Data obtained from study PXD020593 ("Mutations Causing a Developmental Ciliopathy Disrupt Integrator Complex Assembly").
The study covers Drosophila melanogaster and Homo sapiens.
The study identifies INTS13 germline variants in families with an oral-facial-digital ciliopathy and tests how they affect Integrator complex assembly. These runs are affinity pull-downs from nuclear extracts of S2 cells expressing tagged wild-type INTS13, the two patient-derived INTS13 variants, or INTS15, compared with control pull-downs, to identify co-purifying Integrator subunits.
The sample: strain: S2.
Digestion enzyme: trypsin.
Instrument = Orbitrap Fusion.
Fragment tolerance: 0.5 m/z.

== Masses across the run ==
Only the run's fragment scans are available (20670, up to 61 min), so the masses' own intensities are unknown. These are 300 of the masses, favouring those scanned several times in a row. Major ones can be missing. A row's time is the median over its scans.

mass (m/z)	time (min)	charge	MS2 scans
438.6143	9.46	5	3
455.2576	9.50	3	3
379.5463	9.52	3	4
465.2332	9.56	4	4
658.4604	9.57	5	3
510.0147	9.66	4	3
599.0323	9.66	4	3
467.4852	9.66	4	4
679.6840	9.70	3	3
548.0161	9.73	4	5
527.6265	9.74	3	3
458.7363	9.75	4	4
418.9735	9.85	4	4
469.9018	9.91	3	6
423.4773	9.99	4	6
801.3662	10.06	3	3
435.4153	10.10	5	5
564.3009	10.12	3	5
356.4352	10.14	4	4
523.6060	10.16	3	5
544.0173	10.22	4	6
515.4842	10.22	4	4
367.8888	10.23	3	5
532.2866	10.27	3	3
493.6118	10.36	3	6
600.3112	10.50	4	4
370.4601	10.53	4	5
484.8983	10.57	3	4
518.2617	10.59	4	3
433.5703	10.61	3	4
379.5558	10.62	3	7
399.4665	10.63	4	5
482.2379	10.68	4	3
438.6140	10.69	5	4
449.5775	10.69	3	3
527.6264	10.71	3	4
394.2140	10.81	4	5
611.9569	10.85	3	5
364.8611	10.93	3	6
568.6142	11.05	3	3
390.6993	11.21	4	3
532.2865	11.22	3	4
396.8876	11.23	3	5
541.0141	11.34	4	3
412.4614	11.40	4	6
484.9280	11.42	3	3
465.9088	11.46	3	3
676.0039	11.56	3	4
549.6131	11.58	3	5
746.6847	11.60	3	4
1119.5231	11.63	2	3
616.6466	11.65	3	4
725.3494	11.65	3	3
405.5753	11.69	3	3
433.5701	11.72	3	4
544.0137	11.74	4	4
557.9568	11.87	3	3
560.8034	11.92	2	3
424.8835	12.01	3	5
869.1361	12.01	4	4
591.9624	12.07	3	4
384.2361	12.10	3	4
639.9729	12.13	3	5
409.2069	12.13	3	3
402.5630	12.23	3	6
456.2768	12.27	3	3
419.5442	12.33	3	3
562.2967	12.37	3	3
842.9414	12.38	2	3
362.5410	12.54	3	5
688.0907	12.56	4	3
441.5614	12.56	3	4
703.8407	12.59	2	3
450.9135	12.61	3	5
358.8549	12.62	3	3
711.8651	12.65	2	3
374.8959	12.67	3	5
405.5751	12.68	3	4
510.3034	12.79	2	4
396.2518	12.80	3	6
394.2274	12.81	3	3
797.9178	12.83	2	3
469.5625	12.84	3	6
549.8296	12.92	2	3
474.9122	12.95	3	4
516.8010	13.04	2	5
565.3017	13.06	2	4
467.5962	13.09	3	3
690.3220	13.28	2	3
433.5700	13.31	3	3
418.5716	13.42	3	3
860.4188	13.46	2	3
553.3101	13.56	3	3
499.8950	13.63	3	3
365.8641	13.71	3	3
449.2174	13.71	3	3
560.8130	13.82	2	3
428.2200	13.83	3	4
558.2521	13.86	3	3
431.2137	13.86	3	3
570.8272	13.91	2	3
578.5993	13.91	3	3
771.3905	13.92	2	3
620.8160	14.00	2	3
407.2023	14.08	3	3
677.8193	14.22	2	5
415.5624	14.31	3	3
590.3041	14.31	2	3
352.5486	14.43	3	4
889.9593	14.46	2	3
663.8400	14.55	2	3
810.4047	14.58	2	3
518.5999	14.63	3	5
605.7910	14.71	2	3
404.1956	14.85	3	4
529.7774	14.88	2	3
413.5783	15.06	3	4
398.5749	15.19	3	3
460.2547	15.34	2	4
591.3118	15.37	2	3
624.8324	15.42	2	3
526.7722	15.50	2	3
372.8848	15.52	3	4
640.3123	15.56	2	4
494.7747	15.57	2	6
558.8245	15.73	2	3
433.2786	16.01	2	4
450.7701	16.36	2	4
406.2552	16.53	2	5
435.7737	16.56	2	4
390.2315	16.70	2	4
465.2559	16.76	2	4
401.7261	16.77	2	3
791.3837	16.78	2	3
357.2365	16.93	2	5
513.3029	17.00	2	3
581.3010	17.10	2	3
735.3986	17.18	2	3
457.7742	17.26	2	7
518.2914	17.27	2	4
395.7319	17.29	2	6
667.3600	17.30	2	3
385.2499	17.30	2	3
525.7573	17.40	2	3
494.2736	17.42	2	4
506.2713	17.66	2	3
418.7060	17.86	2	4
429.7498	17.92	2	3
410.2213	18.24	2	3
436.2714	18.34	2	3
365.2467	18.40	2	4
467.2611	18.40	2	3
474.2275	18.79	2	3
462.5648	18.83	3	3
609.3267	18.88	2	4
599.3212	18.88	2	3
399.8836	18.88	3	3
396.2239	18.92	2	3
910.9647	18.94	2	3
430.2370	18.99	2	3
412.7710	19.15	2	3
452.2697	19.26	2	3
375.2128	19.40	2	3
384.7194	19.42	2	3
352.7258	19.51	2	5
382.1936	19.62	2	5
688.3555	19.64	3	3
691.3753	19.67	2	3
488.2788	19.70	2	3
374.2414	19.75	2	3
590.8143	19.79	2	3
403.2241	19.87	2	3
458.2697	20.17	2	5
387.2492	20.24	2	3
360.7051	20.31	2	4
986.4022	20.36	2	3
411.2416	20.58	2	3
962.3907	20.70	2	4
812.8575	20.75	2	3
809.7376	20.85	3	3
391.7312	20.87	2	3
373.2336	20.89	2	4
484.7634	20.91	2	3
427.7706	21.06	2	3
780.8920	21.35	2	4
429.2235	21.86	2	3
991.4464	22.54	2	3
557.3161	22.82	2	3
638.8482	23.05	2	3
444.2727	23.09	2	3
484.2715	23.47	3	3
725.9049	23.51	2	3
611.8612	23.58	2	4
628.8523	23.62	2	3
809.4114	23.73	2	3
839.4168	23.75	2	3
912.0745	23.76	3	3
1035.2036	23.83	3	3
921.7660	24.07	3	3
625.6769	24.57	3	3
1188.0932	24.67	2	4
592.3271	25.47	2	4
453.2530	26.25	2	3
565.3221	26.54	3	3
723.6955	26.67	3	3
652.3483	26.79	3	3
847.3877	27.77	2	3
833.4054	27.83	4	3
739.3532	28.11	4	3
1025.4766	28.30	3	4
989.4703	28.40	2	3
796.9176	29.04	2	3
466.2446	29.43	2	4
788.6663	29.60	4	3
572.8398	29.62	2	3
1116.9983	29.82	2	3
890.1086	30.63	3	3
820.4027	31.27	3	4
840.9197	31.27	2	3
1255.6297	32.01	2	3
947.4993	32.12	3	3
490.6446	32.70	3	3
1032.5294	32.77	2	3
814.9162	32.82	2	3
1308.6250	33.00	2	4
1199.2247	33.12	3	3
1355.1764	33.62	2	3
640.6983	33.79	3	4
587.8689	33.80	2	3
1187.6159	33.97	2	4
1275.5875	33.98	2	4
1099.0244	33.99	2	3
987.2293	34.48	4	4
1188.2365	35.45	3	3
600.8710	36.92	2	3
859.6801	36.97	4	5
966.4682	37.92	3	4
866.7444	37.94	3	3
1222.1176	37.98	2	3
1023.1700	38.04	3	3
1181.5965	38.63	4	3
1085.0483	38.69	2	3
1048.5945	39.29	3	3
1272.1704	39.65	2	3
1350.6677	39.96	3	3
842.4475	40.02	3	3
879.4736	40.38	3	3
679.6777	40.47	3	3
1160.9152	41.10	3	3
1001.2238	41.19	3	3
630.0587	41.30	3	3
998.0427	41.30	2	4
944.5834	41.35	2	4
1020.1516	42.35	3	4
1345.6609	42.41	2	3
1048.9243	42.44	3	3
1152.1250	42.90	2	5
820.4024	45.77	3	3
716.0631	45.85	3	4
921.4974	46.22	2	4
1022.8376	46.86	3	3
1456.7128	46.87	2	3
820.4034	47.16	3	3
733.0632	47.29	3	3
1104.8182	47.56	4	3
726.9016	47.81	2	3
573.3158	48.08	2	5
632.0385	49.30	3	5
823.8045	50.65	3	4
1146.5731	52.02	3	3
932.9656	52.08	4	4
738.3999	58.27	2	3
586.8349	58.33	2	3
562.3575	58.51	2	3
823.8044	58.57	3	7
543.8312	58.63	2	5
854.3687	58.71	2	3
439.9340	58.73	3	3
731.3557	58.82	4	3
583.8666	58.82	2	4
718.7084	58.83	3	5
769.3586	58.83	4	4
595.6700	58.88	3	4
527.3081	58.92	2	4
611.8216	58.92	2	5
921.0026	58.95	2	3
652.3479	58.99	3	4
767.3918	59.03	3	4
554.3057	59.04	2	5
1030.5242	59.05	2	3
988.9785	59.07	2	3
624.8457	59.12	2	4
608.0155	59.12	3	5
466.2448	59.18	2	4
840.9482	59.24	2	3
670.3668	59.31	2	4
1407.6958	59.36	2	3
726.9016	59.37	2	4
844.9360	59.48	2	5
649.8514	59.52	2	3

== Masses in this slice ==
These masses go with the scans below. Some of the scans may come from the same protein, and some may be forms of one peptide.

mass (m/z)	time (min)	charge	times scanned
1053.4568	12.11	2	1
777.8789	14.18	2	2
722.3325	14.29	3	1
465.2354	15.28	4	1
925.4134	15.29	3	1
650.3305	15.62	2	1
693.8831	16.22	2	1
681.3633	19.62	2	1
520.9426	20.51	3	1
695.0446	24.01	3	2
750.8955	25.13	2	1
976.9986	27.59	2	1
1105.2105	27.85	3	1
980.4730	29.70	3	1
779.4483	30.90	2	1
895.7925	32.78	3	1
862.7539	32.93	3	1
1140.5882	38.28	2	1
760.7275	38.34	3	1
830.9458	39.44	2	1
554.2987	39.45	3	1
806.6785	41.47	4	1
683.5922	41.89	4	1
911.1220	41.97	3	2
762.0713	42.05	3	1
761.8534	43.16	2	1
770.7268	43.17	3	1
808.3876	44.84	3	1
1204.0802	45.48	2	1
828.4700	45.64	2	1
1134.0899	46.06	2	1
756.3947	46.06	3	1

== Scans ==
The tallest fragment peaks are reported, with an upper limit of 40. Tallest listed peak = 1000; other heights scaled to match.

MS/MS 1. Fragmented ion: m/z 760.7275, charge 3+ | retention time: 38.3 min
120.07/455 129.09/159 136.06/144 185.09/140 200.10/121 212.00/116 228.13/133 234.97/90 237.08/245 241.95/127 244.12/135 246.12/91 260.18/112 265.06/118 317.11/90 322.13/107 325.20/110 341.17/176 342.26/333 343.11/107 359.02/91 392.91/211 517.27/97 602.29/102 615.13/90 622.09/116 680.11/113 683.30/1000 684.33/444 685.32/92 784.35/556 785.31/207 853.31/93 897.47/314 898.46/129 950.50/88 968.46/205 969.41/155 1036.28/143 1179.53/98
Fragment assignments:
mz,ion
683.30,y6
784.35,y7
120.07,imm F
684.33,y6+i
342.26,y6(2+)
897.47,y8
237.08,a2 or y4(2+)
392.91,y7(2+)
785.31,y7+i
968.46,y9
341.17,y3-H2O
969.41,y9+i
136.06,imm Y
1036.28,b9
898.46,y8+i
265.06,b2
680.11,b6
322.13,b3
359.02,y3
246.12,y2
950.50,y9-H2O
Assignment: TYGVC[Carbamidomethyl]VLQDFEALTPNLLAR
Posterior probability: 0.99
Protein: RNA cytidine acetyltransferase (l(1)G0020, Q9W3C1)

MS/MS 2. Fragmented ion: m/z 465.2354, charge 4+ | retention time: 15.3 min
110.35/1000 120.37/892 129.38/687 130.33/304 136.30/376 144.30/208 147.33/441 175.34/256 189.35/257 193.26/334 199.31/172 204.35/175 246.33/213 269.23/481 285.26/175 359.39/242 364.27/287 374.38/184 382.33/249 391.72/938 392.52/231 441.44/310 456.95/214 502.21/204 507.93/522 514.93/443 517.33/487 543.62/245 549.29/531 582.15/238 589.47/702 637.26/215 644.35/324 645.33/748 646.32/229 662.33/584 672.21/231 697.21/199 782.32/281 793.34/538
Fragment assignments:
mz,ion
110.35,imm H
391.72,y7(2+)
120.37,imm F
645.33,y6
517.33,y5
514.93,y9(2+)
441.44,y8(2+)
782.32,y7
175.34,y1
543.62,y14(3+)
359.39,y3
582.15,y15(3+)
646.32,y6+i
246.33,y2
Assignment: NDTREDVFVHQSAIAR
Posterior probability: 0.99
Protein: LD37574p (yps, Q95RE4)

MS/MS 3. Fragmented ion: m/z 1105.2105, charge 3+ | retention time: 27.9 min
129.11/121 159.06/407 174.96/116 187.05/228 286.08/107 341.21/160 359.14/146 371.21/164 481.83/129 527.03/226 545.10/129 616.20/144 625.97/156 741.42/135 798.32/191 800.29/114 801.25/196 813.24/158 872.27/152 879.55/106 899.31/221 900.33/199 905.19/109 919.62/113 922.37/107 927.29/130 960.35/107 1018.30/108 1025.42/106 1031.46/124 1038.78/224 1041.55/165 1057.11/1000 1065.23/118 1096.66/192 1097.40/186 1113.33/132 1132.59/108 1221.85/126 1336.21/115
Fragment assignments:
mz,ion
1057.11,b21-H2O(2+)
159.06,a2
187.05,b2
527.03,b6-H2O
899.31,y9
798.32,y8
371.21,y3
341.21,b4-H2O
872.27,b9
359.14,b4
616.20,a7
741.42,y7
545.10,b6
1221.85,y24(2+)
174.96,y1
Assignment: SVGDGEVVEFDVVIGEKGNEAANVTGPSGEPVR
Posterior probability: 0.90
Protein: LD37574p (yps, Q95RE4)

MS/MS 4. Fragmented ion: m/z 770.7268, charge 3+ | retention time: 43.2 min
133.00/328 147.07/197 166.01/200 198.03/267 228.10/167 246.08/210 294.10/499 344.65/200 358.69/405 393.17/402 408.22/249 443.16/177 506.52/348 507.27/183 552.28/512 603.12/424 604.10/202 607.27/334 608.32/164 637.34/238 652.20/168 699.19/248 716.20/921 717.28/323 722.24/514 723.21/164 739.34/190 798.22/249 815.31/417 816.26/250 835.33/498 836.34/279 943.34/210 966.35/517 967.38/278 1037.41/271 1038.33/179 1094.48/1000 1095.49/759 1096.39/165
Fragment assignments:
mz,ion
1094.48,y10
716.20,b6
1095.49,y10+i
966.35,y8
722.24,y6
552.28,b9(2+)
294.10,y2
835.33,y7
603.12,b5
815.31,b7
358.69,b6(2+)
393.17,y3
607.27,y5
717.28,b6+i
836.34,y7+i
967.38,y8+i
1037.41,y9
816.26,b7+i
408.22,b7(2+)
798.22,b7-NH3 or y14(2+)
699.19,b6-NH3
637.34,b11(2+)
943.34,b8
604.10,b5+i
147.07,y1
739.34,y13-H2O(2+)
1038.33,y9+i
723.21,y6+i
608.32,y5+i
Assignment: VM[Oxidation]QNNIVQC[Carbamidomethyl]LGAMLDTIVFK
Posterior probability: 0.99
Protein: 26S proteasome non-ATPase regulatory subunit 14 (Rpn11, Q9V3H2)

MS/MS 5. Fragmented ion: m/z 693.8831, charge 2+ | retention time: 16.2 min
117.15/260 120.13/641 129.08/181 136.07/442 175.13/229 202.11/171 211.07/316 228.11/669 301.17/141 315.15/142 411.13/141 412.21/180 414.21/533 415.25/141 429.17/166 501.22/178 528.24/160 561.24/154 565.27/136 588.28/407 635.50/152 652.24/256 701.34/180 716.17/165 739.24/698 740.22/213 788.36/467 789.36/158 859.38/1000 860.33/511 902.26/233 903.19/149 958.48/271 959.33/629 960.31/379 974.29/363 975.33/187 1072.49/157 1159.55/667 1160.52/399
Fragment assignments:
mz,ion
859.38,y9
228.11,b2
1159.55,y12
414.21,y4
860.33,y9+i
788.36,y8
588.28,y6
1160.52,y12+i
211.07,b2-NH3
958.48,y10
129.08,y1-H2O
412.21,b4-NH3
701.34,y7
501.22,y5
429.17,b4
528.24,b5
789.36,y8+i
1072.49,y11
635.50,y13-H2O(2+)
315.15,b3
415.25,y4+i
411.13,b4-H2O
Assignment: VQSNVASISSPAVK
Posterior probability: 0.99
Protein: FI06413p (pira, Q9VYJ5)

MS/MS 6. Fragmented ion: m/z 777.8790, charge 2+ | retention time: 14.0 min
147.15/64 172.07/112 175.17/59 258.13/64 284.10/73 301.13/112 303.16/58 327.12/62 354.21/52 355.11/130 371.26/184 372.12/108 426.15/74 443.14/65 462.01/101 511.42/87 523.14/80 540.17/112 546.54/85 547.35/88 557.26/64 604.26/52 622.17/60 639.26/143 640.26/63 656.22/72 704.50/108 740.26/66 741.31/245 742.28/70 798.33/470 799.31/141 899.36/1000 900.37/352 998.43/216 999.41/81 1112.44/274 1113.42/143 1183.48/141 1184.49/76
Compared with scan 3, this peptide measures about 1758.87 Da lighter. Recurring here: that scan's y1, y3, y7, y8 and y9.
Fragment assignments:
mz,ion
899.36,y9
798.33,y8
900.37,y9+i
1112.44,y11
741.31,y7
998.43,y10 or b11
371.26,y3
639.26,b7-NH3
1113.42,y11+i
1183.48,y12
799.31,y8+i
355.11,b4-NH3
172.07,b2
540.17,b6-NH3
301.13,b3
372.12,b4
1184.49,b13
426.15,b5-NH3
284.10,b3-NH3
656.22,b7
742.28,y7+i
740.26,b8-NH3
443.14,b5
640.26,b7-NH3+i
175.17,y1
Assignment: GNEAANVTGPSGEPVR
Posterior probability: 0.99
Protein: LD37574p (yps, Q95RE4)

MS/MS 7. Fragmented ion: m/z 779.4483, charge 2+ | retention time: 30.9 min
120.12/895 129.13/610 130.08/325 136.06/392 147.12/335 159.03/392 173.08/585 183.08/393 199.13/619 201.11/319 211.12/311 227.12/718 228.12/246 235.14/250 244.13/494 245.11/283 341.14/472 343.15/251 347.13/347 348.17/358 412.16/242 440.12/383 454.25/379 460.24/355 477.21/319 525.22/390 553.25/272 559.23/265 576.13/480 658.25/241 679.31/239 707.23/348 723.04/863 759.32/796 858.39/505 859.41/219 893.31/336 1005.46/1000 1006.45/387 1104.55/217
Fragment assignments:
mz,ion
1005.46,y9
120.12,imm F
723.04,y13(2+)
759.32,y7
129.13,y1-H2O
858.39,y8
183.08,a2
1006.45,y9+i
454.25,b4
460.24,y4
347.13,y3
147.12,y1
211.12,b2
553.25,b5
559.23,y5
658.25,y6
859.41,y8+i
1104.55,y10
Assignment: LPENVFVTVVIAEK
Posterior probability: 0.99
Protein: GH23568p (parvin, Q9VWD0)

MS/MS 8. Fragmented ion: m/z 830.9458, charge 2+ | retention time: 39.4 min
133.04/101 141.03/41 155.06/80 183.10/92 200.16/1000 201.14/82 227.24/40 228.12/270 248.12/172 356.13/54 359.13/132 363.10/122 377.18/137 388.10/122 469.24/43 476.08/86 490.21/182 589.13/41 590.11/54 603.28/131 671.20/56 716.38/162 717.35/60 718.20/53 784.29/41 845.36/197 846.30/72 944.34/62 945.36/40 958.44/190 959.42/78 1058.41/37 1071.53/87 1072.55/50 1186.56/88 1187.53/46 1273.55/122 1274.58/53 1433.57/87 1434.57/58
Fragment assignments:
mz,ion
200.16,a2
228.12,b2
845.36,y7
958.44,y8
490.21,y4
248.12,y2
716.38,y6
377.18,y3
359.13,y3-H2O
603.28,y5
1273.55,y11
388.10,b3
1186.56,y10
1071.53,y9
1433.57,y12
959.42,y8+i
846.30,y7+i
1434.57,y12+i
590.11,b5
1274.58,y11+i
1072.55,y9+i
1187.53,y10+i
1058.41,b9
Assignment: NIC[Carbamidomethyl]SDLLELLIETK
Posterior probability: 0.99
Protein: ATP-dependent RNA helicase bel (bel, Q9VHP0)

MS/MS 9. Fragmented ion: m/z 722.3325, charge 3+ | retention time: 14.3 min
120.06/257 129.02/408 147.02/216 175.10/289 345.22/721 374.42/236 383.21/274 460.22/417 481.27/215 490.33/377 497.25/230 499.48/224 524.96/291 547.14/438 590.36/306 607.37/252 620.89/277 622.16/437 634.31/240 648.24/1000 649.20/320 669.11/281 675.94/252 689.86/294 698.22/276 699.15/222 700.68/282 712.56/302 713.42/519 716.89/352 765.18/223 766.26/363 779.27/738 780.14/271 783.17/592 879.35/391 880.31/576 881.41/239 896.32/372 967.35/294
Fragment assignments:
mz,ion
648.24,y6
779.27,y7
345.22,y3
783.17,b8
880.31,y8
547.14,y5
460.22,y4
879.35,b9-NH3
490.33,b10-H2O(2+)
896.32,b9
766.26,b8-NH3
649.20,y6+i
967.35,y9
175.10,y1
780.14,y7+i
634.31,b13-H2O(2+)
881.41,y8+i
499.48,b10(2+)
765.18,b8-H2O
Assignment: QGSHNSTAITSNSTMTSN[Deamidated]GLR
Posterior probability: 0.98
Protein: FI06413p (pira, Q9VYJ5)

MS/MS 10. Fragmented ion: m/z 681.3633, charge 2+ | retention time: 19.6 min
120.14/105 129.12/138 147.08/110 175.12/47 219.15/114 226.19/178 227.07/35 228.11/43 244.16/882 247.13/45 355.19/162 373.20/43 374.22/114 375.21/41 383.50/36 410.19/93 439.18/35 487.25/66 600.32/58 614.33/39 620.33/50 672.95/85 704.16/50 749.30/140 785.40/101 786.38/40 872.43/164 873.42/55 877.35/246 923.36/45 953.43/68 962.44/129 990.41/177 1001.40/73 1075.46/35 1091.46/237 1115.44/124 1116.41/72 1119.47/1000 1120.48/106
Fragment assignments:
mz,ion
872.43,y8
1115.44,y10
219.15,a2
374.22,y3
120.14,imm F
785.40,y7
1001.40,y9
1116.41,y10+i
487.25,y4
600.32,y5
873.42,y8+i
175.12,y1
247.13,b2
375.21,y3+i
786.38,y7+i
Assignment: VFNESGQLLAQR
Posterior probability: 0.99
Protein: Protein nessun dorma (nesd, Q9VIP0)

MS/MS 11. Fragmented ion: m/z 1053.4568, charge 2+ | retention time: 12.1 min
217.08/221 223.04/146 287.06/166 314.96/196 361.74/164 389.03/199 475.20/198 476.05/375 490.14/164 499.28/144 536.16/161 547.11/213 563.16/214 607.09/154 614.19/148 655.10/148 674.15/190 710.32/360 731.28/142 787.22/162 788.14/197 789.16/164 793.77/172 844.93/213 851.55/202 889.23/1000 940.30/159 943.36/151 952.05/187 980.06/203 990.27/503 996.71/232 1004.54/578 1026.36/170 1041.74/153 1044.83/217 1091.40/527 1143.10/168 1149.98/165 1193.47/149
Fragment assignments:
mz,ion
889.23,y10
1091.40,y12
990.27,y11
476.05,b5-H2O
563.16,b6-H2O
980.06,y21(2+)
389.03,b4-H2O
475.20,y4
788.14,y9
674.15,y7
287.06,y2-NH3
731.28,y8
Assignment: M[Oxidation]STASSTMTTTTTGGGAAGNER
Posterior probability: 0.80
Not ruled out: MSTASSTM[Oxidation]TTTTTGGGAAGNER - 0.10
The peaks do not settle the modification site.
Protein: Abelson interacting protein, isoform D (Abi, A0A0B4K774)

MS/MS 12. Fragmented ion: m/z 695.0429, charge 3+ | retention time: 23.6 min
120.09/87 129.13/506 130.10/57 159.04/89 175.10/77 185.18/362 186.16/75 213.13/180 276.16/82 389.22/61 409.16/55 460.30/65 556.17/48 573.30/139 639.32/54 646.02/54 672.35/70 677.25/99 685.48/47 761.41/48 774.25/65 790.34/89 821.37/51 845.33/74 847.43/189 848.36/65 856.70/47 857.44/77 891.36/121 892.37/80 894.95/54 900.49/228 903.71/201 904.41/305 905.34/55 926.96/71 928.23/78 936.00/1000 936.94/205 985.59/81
Fragment assignments:
mz,ion
936.00,y18(2+)
185.18,a2
900.49,y17(2+)
213.13,b2
573.30,y5
891.36,y17-H2O(2+)
985.59,y19(2+)
857.44,y8
175.10,y1
926.96,y18-H2O(2+)
672.35,y6
460.30,y4
389.22,y3
821.37,y15(2+)
Assignment: LVASAERPDTDAGQVLATLR
Posterior probability: 0.99
Protein: RE07060p (Q4QQC1)

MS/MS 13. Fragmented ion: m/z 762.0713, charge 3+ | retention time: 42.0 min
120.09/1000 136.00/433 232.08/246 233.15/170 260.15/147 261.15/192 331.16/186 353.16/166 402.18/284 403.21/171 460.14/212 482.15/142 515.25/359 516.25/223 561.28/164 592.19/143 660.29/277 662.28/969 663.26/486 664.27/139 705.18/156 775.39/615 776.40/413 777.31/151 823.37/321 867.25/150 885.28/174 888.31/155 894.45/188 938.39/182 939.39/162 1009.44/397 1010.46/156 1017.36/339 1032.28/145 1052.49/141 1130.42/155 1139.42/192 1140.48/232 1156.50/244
Fragment assignments:
mz,ion
120.09,imm F
662.28,y6
775.39,y7
663.26,y6+i
136.00,imm Y
515.25,y5
402.18,y4
232.08,y2
1139.42,y10
331.16,y3
938.39,y8
885.28,b8 or b15(2+)
353.16,b3-NH3
561.28,y10-H2O(2+)
867.25,b8-H2O
1032.28,b9
482.15,b4-NH3
1052.49,y9
Assignment: QIQELASDFLSNYIFLAVGR
Posterior probability: 0.99
Protein: ATP-dependent RNA helicase bel (bel, Q9VHP0)

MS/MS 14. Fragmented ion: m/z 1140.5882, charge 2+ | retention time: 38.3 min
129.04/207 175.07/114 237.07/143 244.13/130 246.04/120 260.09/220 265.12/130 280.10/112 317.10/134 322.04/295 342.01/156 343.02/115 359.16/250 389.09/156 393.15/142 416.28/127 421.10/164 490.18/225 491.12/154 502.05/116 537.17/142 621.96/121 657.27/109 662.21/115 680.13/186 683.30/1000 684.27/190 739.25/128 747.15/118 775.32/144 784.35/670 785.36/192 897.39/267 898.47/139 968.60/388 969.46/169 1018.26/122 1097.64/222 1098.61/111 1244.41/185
Same neutral mass as scan 1, in a different charge state and at about the same time. Recurring here: scan 1's b3, b6, y2, y3, y6, y7, y8 and y9.
Fragment assignments:
mz,ion
683.30,y6
784.35,y7
968.60,y9
322.04,b3
897.39,y8
359.16,y3
1097.64,y10
785.36,y7+i
684.27,y6+i
680.13,b6
969.46,y9+i
421.10,b4
775.32,b7-H2O
237.07,a2
393.15,a4
898.47,y8+i
265.12,b2
1018.26,b9-H2O
246.04,y2
662.21,b6-H2O
175.07,y1
1098.61,y10+i
Assignment: TYGVC[Carbamidomethyl]VLQDFEALTPNLLAR
Posterior probability: 0.99
Protein: RNA cytidine acetyltransferase (l(1)G0020, Q9W3C1)

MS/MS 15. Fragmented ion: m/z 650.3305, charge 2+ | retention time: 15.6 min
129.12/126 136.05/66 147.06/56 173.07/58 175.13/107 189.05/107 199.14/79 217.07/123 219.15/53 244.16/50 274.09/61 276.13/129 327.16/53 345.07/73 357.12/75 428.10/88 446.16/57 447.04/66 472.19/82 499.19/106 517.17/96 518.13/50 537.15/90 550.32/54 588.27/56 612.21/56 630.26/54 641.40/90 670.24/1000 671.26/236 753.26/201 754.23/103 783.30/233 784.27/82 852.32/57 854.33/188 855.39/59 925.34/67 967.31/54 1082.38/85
Fragment assignments:
mz,ion
670.24,y6
671.26,y6+i
783.30,y7
854.33,y8
175.13,y1
499.19,b6-H2O
517.17,b6
641.40,parent-H2O(2+)
428.10,b5-H2O
472.19,y4
784.27,y7+i
855.39,y8+i
173.07,b2
446.16,b5
612.21,b7-H2O
630.26,b7
Assignment: ATSDAAIPTPAER
Posterior probability: 0.99
Protein: FI06413p (pira, Q9VYJ5)

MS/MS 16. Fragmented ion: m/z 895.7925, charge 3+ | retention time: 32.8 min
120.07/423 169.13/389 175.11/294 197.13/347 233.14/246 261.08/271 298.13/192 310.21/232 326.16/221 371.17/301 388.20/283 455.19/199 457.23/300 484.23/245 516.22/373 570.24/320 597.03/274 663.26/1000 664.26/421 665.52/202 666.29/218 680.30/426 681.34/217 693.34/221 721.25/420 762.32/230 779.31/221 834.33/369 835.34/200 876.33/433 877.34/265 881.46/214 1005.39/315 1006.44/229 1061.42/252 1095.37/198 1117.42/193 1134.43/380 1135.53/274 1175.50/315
Fragment assignments:
mz,ion
663.26,y5
876.33,y7
120.07,imm F
664.26,y5+i
1134.43,y9
516.22,y4
570.24,b5
1005.39,y8
371.17,y3-NH3
457.23,b4
175.11,y1
388.20,y3
1135.53,y9+i
261.08,b2
877.34,y7+i
233.14,a2
762.32,y6
1006.44,y8+i
666.29,b7-H2O
1117.42,y9-NH3
Assignment: IFPVLGGANAVSNDPVEENVFQNVR
Posterior probability: 0.99
Protein: Anaphase-promoting complex subunit 2 (mr, Q9W1E5)

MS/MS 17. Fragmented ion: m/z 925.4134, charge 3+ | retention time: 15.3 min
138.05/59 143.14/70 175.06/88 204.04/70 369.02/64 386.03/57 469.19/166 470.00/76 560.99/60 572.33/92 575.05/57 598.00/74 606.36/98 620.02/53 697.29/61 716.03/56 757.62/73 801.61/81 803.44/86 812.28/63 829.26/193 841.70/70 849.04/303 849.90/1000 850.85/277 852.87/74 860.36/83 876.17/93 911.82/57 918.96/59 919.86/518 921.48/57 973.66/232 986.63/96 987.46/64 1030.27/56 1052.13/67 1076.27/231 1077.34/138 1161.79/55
Fragment assignments:
mz,ion
849.90,b14(2+)
849.04,y24(3+)
973.66,y20(2+)
1076.27,y12
829.26,b6
1077.34,y12+i
606.36,b9(2+)
986.63,b17(2+)
572.33,b4
175.06,y1
803.44,y9
860.36,y18(2+)
369.02,b3-NH3
812.28,b6-NH3
Assignment: NDRWQEPERPAGFDGSEGGQSAGGNR
Posterior probability: 0.90
Protein: ATP-dependent RNA helicase bel (bel, Q9VHP0)

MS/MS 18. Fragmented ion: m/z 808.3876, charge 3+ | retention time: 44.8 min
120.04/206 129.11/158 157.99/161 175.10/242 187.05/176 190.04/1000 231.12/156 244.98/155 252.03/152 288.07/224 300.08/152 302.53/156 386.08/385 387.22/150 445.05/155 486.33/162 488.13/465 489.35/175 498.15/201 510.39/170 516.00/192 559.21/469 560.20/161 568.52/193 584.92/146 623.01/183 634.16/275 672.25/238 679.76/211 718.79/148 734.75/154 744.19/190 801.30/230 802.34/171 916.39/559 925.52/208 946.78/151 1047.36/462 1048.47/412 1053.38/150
Fragment assignments:
mz,ion
190.04,b1
916.39,y8
559.21,y5
488.13,y4
1047.36,y9
386.08,b3-H2O
634.16,b5
175.10,y1
672.25,y6
801.30,y7
288.07,y2
679.76,b12-H2O(2+)
560.20,y5+i
157.99,y1-NH3
Assignment: [Acetyl]-M[Oxidation]LTETPMASENIMDELASLIR
Posterior probability: 0.99
Protein: Abelson interacting protein, isoform D (Abi, A0A0B4K774)

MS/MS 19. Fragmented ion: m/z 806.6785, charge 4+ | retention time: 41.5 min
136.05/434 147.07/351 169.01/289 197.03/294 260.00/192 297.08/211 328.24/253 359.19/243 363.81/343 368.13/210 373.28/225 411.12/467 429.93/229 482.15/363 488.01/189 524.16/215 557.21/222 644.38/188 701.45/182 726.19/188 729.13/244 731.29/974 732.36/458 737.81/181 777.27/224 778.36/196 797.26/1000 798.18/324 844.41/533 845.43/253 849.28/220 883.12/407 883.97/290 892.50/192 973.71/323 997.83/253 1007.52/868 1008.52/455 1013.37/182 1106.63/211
Fragment assignments:
mz,ion
797.26,b9
731.29,y7
1007.52,y9
844.41,y8
732.36,y7+i
1008.52,y9+i
136.05,imm Y
147.07,y1
798.18,b9+i
973.71,y18(2+)
845.43,y8+i
328.24,b7(2+)
429.93,b5
373.28,y3
557.21,y5
1106.63,y10
260.00,y2
726.19,b8
644.38,y6
737.81,b16(2+)
Assignment: LGGAMPQAAPPTDAPVVDTAEQVYISSLALLK
Posterior probability: 0.90
Protein: 26S proteasome non-ATPase regulatory subunit 14 (Rpn11, Q9V3H2)

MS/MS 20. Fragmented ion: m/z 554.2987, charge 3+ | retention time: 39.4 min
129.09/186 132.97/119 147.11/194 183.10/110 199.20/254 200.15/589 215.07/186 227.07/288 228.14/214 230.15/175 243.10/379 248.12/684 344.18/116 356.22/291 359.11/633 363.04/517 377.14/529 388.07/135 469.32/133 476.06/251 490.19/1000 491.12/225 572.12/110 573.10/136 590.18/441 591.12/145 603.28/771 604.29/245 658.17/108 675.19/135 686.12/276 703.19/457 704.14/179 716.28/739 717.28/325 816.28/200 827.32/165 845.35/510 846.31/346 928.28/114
Same neutral mass as scan 8, at another charge and at about the same time. The peaks in common include scan 8's b3, b5, y2, y3, y4, y5, y6 and y7.
Fragment assignments:
mz,ion
490.19,y4
603.28,y5
716.28,y6
248.12,y2
359.11,y3-H2O or y6(2+)
200.15,a2
377.14,y3
845.35,y7
703.19,b6
590.18,b5
846.31,y7+i
686.12,b6-NH3
604.29,y5+i
491.12,y4+i
816.28,b7
147.11,y1
129.09,y1-H2O
704.14,b6+i
230.15,y2-H2O
591.12,b5+i
573.10,b5-NH3
675.19,a6
388.07,b3
928.28,b8-NH3
572.12,b5-H2O
Assignment: NIC[Carbamidomethyl]SDLLELLIETK
Posterior probability: 0.99
Protein: ATP-dependent RNA helicase bel (bel, Q9VHP0)

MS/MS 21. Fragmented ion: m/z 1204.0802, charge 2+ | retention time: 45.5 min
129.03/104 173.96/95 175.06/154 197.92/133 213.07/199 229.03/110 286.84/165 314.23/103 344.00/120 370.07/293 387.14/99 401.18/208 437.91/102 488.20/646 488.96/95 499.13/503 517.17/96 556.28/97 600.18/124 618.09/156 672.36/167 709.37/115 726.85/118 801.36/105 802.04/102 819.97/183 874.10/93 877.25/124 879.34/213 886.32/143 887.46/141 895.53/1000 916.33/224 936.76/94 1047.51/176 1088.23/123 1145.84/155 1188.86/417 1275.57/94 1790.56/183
Relative to scan 18, the neutral mass is about 16.00 Da lighter. Recurring here: scan 18's y1, y4, y6, y7, y8 and y9. Shifted by that mass: scan 18's b1 to 173.96, b5 to 618.09.
Fragment assignments:
mz,ion
895.53,y16(2+)
488.20,y4
499.13,b4-H2O
370.07,b3-H2O
916.33,y8
401.18,y3
1047.51,y9
672.36,y6
286.84,b2
618.09,b5
175.06,y1
886.32,y16-H2O(2+)
600.18,b5-H2O
801.36,y7
517.17,b4
173.96,b1
Assignment: [Acetyl]-MLTETPMASENIMDELASLIR
Posterior probability: 0.99
Protein: Abelson interacting protein, isoform D (Abi, A0A0B4K774)

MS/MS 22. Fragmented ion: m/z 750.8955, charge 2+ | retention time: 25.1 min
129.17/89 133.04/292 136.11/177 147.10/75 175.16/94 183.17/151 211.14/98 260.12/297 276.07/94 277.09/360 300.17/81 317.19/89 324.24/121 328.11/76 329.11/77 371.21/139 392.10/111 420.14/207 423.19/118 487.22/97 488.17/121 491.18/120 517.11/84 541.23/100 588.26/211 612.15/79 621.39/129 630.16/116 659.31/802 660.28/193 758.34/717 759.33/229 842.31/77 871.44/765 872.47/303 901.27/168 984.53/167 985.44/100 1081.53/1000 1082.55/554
Fragment assignments:
mz,ion
1081.53,y11
659.31,y7
871.44,y9
758.34,y8
1082.55,y11+i
872.47,y9+i
260.12,b3
759.33,y8+i
588.26,y6
420.14,b4
660.28,y7+i
984.53,y10
621.39,y12(2+)
630.16,b6
392.10,a4
985.44,y10+i
541.23,y11(2+)
487.22,y5
175.16,y1
317.19,y3
517.11,b5
300.17,y3-NH3
612.15,b6-H2O
842.31,b8
Assignment: SGDC[Carbamidomethyl]PILVATAVAAR
Posterior probability: 0.99
Protein: ATP-dependent RNA helicase bel (bel, Q9VHP0)

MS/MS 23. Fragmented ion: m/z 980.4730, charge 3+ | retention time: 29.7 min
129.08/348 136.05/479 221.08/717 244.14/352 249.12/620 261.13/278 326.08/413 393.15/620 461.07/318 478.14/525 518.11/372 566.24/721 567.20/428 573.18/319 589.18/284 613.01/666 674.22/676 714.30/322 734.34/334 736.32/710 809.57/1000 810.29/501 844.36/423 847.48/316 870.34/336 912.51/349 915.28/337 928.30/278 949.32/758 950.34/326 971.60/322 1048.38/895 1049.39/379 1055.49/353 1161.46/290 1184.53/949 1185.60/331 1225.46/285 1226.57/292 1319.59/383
Fragment assignments: none
Assignment: unassigned

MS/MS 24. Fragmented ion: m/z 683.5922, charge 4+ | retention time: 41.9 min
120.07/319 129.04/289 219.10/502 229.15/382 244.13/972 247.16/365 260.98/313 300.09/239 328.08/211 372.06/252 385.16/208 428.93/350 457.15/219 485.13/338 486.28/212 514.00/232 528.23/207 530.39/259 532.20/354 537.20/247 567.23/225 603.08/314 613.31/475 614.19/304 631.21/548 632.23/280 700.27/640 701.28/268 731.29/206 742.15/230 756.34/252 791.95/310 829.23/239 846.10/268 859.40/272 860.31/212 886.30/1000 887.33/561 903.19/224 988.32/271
Fragment assignments:
mz,ion
886.30,y9
244.13,y2
700.27,y7
887.33,y9+i
631.21,b6
219.10,a2
613.31,y6
247.16,b2
532.20,b5
485.13,y4
120.07,imm F
129.04,y1-H2O
632.23,b6+i
859.40,b8 or b16(2+)
988.32,b9
701.28,y7+i
530.39,b10(2+)
372.06,y3
829.23,y8
328.08,b3-H2O
385.16,b4-H2O
Assignment: VFVGEVVEEALDVMEAQGESGALQPK
Posterior probability: 0.90
Protein: Transcription initiation factor TFIID subunit 11 (Taf11, P49906)

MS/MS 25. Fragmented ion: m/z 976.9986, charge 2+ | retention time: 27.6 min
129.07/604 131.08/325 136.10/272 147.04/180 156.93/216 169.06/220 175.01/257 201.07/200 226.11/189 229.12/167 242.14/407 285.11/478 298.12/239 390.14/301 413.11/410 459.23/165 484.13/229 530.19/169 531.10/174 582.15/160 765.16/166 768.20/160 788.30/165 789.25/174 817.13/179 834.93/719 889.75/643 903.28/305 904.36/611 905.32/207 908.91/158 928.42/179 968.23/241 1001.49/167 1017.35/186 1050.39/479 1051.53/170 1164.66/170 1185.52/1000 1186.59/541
Fragment assignments:
mz,ion
1185.52,y10
834.93,y15(2+)
904.36,y7
129.07,a2
1186.59,y10+i
285.11,b3
390.14,y3
175.01,y1
968.23,parent-H2O(2+)
156.93,b2
905.32,y7+i
1017.35,y8
768.20,b8
582.15,b6
Assignment: GVQPAEDAPAISQWIQSR
Posterior probability: 0.99
Protein: FI06413p (pira, Q9VYJ5)

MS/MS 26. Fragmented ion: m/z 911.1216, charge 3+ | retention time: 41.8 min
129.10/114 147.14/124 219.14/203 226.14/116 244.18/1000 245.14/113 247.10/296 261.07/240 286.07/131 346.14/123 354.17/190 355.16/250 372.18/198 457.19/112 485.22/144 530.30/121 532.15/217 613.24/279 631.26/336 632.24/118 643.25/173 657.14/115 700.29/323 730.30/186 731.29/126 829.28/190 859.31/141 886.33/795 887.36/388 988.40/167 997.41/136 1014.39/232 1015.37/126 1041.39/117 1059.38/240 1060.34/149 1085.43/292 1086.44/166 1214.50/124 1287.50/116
Same neutral mass as scan 24, at another charge and at about the same time. The peaks in common include scan 24's b10(2+), y2, y3, y4, y6, y7, y8 and y9.
Fragment assignments:
mz,ion
244.18,y2
886.33,y9
887.36,y9+i
631.26,b6
700.29,y7
247.10,b2
1085.43,y11
613.24,y6
355.16,y3-NH3
1059.38,b10
1014.39,y10
532.15,b5
219.14,a2
372.18,y3
829.28,y8
354.17,y3-H2O
730.30,b7
988.40,b9
1086.44,y11+i
1060.34,b10+i
485.22,y4
859.31,b8
997.41,y10-NH3
1015.37,y10+i
1214.50,y12
147.14,y1
346.14,b3
530.30,b10(2+)
632.24,b6+i
1041.39,b10-H2O
226.14,y2-H2O
1287.50,b12
Assignment: VFVGEVVEEALDVMEAQGESGALQPK
Posterior probability: 0.99
Protein: Transcription initiation factor TFIID subunit 11 (Taf11, P49906)

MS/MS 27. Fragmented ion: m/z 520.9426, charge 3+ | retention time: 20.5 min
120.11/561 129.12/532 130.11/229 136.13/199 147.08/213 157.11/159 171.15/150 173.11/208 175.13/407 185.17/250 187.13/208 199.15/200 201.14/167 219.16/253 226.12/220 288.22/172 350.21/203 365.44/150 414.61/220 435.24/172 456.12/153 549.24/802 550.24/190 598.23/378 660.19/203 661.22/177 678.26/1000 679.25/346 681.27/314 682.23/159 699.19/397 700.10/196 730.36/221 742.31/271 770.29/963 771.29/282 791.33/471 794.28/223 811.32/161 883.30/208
Fragment assignments:
mz,ion
678.26,y5
770.29,b7
549.24,y4
120.11,imm F
129.12,a1
791.33,y6
175.13,y1
699.19,b6
598.23,b5
679.25,y5+i
681.27,b6-H2O
771.29,b7+i
226.12,a2
883.30,b8
350.21,b6(2+)
660.19,y5-H2O
700.10,b6+i
550.24,y4+i
435.24,y3
288.22,y2
682.23,b6-H2O+i
157.11,y1-H2O
Assignment: RPQTDTALENFIR
Posterior probability: 0.99
Protein: RE02759p (CG8243, Q8SWV3)

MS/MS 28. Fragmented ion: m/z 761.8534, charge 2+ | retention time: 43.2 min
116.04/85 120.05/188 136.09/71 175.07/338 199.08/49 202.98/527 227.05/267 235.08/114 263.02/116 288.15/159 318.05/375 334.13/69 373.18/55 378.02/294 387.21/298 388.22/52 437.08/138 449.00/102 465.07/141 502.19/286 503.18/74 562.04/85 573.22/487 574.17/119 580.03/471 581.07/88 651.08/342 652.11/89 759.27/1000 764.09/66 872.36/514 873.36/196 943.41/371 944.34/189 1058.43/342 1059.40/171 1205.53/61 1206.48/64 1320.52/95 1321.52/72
Fragment assignments:
mz,ion
759.27,y6
202.98,b1
872.36,y7
573.22,y5
580.03,b4
318.05,b2
943.41,y8
1058.43,y9
651.08,b5
175.07,y1
387.21,y3
502.19,y4
873.36,y7+i
944.34,y8+i
120.05,imm F
1059.40,y9+i
288.15,y2
465.07,b3
437.08,a3
574.17,y5+i
1320.52,y11
652.11,b5+i
581.07,b4+i
562.04,b4-H2O
503.18,y4+i
1321.52,y11+i
764.09,b6
1205.53,y10
388.22,y3+i
Assignment: [Acetyl]-C[Carbamidomethyl]DFDALWADVLR
Posterior probability: 0.99
Protein: Anaphase-promoting complex subunit 2 (mr, Q9W1E5)

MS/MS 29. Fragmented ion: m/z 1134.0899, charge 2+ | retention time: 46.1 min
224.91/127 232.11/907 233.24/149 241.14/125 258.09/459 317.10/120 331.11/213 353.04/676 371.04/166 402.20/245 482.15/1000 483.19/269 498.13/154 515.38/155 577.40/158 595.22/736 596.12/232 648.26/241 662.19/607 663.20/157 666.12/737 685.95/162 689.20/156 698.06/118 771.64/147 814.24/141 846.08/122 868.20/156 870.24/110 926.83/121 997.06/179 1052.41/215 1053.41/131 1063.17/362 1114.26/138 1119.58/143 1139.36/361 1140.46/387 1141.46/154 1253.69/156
Compared with scan 13, this peptide measures about 17.03 Da lighter. Recurring here: scan 13's y2, y3, y4, y5, y6, y9 and y10.
Fragment assignments:
mz,ion
482.15,b4
232.11,y2
666.12,b6
595.22,b5
353.04,b3
662.19,y6
1139.36,y10
483.19,b4+i
402.20,y4
648.26,b6-H2O
596.12,b5+i
1052.41,y9
331.11,y3
663.20,y6+i
868.20,b8
515.38,y5
498.13,y5-NH3
1053.41,y9+i
224.91,b2
Assignment: [Gln->pyro-Glu]-QIQELASDFLSNYIFLAVGR
Posterior probability: 0.99
Protein: ATP-dependent RNA helicase bel (bel, Q9VHP0)

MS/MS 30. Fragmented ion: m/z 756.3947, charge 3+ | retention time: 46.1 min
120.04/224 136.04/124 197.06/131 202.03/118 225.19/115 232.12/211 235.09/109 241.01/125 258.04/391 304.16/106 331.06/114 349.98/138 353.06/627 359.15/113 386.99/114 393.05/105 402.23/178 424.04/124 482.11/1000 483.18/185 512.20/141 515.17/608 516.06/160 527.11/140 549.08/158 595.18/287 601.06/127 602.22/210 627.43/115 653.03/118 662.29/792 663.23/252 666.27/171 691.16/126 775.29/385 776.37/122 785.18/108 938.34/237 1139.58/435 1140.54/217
The same neutral mass as scan 29, in a different charge state and at about the same time. Shared peaks include scan 29's b5, b6, y2, y3, y4, y5, y6 and y10.
Fragment assignments:
mz,ion
482.11,b4
662.29,y6
353.06,b3
515.17,y5
1139.58,y10
258.04,y5(2+)
775.29,y7
595.18,b5
663.23,y6+i
938.34,y8
120.04,imm F
1140.54,y10+i
232.12,y2
483.18,b4+i
402.23,y4
666.27,b6
516.06,y5+i
197.06,a2
136.04,imm Y
776.37,y7+i
225.19,b2
331.06,y3
Assignment: [Gln->pyro-Glu]-QIQELASDFLSNYIFLAVGR
Posterior probability: 0.99
Protein: ATP-dependent RNA helicase bel (bel, Q9VHP0)

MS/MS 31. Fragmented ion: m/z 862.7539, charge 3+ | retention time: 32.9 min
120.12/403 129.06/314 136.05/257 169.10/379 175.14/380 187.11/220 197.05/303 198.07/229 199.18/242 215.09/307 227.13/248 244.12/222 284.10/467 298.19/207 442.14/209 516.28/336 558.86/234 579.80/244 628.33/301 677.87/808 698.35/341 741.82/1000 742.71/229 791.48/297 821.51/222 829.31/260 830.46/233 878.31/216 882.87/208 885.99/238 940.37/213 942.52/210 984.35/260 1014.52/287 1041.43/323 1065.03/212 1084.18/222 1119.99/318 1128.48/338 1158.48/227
Fragment assignments:
mz,ion
677.87,y11(2+)
175.14,y1
698.35,y5
129.06,b2
791.48,y21(3+)
1014.52,b11-H2O
984.35,y17(2+)
829.31,y6
579.80,y9(2+)
1158.48,y9
821.51,y14(2+)
1084.18,y19-H2O(2+)
1065.03,y18(2+)
942.52,y7
442.14,b6-NH3
Assignment: AGSAN[Deamidated]GC[Carbamidomethyl]LNVSSLPVTDLMC[Carbamidomethyl]LHLR
Posterior probability: 0.80
Not ruled out: AGSANGC[Carbamidomethyl]LN[Deamidated]VSSLPVTDLMC[Carbamidomethyl]LHLR - 0.10
Protein: Protein nessun dorma (nesd, Q9VIP0)

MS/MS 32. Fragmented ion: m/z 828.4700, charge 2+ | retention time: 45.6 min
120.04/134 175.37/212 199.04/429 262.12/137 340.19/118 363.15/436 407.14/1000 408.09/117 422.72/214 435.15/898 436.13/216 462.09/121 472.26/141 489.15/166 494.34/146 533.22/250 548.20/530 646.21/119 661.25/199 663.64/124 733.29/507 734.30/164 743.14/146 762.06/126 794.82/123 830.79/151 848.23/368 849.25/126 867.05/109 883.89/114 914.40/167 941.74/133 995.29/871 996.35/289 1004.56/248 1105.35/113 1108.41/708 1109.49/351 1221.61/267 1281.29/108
Fragment assignments:
mz,ion
407.14,a4
435.15,b4
995.29,y9
1108.41,y10
548.20,b5
733.29,y7
363.15,y3
848.23,y8
1109.49,y10+i
996.35,y9+i
1221.61,y11
533.22,y5
436.13,b4+i
661.25,b6
489.15,y9-H2O(2+)
734.30,y7+i
262.12,y2
120.04,imm F
849.25,y8+i
462.09,y4
646.21,y6
Assignment: [Gln->pyro-Glu]-QPLILIFDSLAVTSR
Posterior probability: 0.99
Protein: FI06413p (pira, Q9VYJ5)

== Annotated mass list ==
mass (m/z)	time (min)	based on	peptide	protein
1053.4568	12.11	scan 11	M[Oxidation]STASSTMTTTTTGGGAAGNER (site uncertain)	Abi
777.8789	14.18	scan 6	GNEAANVTGPSGEPVR	yps
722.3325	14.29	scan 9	QGSHNSTAITSNSTMTSN[Deamidated]GLR	pira
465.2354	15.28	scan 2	NDTREDVFVHQSAIAR	yps
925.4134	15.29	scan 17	NDRWQEPERPAGFDGSEGGQSAGGNR	bel
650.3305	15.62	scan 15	ATSDAAIPTPAER	pira
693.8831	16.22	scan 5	VQSNVASISSPAVK	pira
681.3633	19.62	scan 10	VFNESGQLLAQR	nesd
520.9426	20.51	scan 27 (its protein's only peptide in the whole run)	RPQTDTALENFIR	RE02759p (Q8SWV3) (rests on one peptide)
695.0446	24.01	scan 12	LVASAERPDTDAGQVLATLR	RE07060p (Q4QQC1)
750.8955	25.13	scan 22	SGDC[Carbamidomethyl]PILVATAVAAR	bel
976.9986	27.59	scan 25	GVQPAEDAPAISQWIQSR	pira
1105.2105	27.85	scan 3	SVGDGEVVEFDVVIGEKGNEAANVTGPSGEPVR	yps
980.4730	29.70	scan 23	unassigned	-
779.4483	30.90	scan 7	LPENVFVTVVIAEK	parvin
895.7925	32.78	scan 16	IFPVLGGANAVSNDPVEENVFQNVR	Anaphase-promoting complex subunit 2 (Q9W1E5)
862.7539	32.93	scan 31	AGSAN[Deamidated]GC[Carbamidomethyl]LNVSSLPVTDLMC[Carbamidomethyl]LHLR (uncertain)	nesd
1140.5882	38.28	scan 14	TYGVC[Carbamidomethyl]VLQDFEALTPNLLAR	l(1)G0020
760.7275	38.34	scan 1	TYGVC[Carbamidomethyl]VLQDFEALTPNLLAR	l(1)G0020
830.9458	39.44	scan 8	NIC[Carbamidomethyl]SDLLELLIETK	bel
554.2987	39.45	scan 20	NIC[Carbamidomethyl]SDLLELLIETK	bel
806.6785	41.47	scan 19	LGGAMPQAAPPTDAPVVDTAEQVYISSLALLK	Rpn11
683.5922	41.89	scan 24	VFVGEVVEEALDVMEAQGESGALQPK	Taf11
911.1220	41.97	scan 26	VFVGEVVEEALDVMEAQGESGALQPK	Taf11
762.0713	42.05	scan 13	QIQELASDFLSNYIFLAVGR	bel
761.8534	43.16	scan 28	[Acetyl]-C[Carbamidomethyl]DFDALWADVLR	Anaphase-promoting complex subunit 2 (Q9W1E5)
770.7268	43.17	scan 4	VM[Oxidation]QNNIVQC[Carbamidomethyl]LGAMLDTIVFK	Rpn11
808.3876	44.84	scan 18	[Acetyl]-M[Oxidation]LTETPMASENIMDELASLIR	Abi
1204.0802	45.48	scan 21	[Acetyl]-MLTETPMASENIMDELASLIR	Abi
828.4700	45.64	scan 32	[Gln->pyro-Glu]-QPLILIFDSLAVTSR	pira
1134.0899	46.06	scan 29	[Gln->pyro-Glu]-QIQELASDFLSNYIFLAVGR	bel
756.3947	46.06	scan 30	[Gln->pyro-Glu]-QIQELASDFLSNYIFLAVGR	bel

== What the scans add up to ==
- Scans 2, 3 and 6: 3 peptides of LD37574p (yps, Q95RE4). These scans cover residues 81-96 and 105-137 of its 352 residues.
- Scans 4 and 19: 2 peptides of 26S proteasome non-ATPase regulatory subunit 14 (Rpn11, Q9V3H2). These scans cover residues 7-38 and 289-308 of its 308 residues.
- Scans 5, 9, 15, 25 and 32: 5 peptides of FI06413p (pira, Q9VYJ5). These scans cover residues 233-271, 291-317 and 511-525 of its 681 residues.
- Scans 8, 13, 17, 20, 22, 29 and 30: 4 peptides of ATP-dependent RNA helicase bel (bel, Q9VHP0). These scans cover residues 199-224, 500-519, 607-621 and 669-682 of its 798 residues.
- Scans 10 and 31: 2 peptides of Protein nessun dorma (nesd, Q9VIP0). These scans cover residues 230-253 and 570-581 of its 602 residues.
- Scans 11, 18 and 21: 2 peptides of Abelson interacting protein, isoform D (Abi, A0A0B4K774). These scans cover residues 1-21 and 260-281 of its 477 residues.
- Scans 16 and 28: 2 peptides of Anaphase-promoting complex subunit 2 (mr, Q9W1E5). These scans cover residues 2-38 of its 802 residues.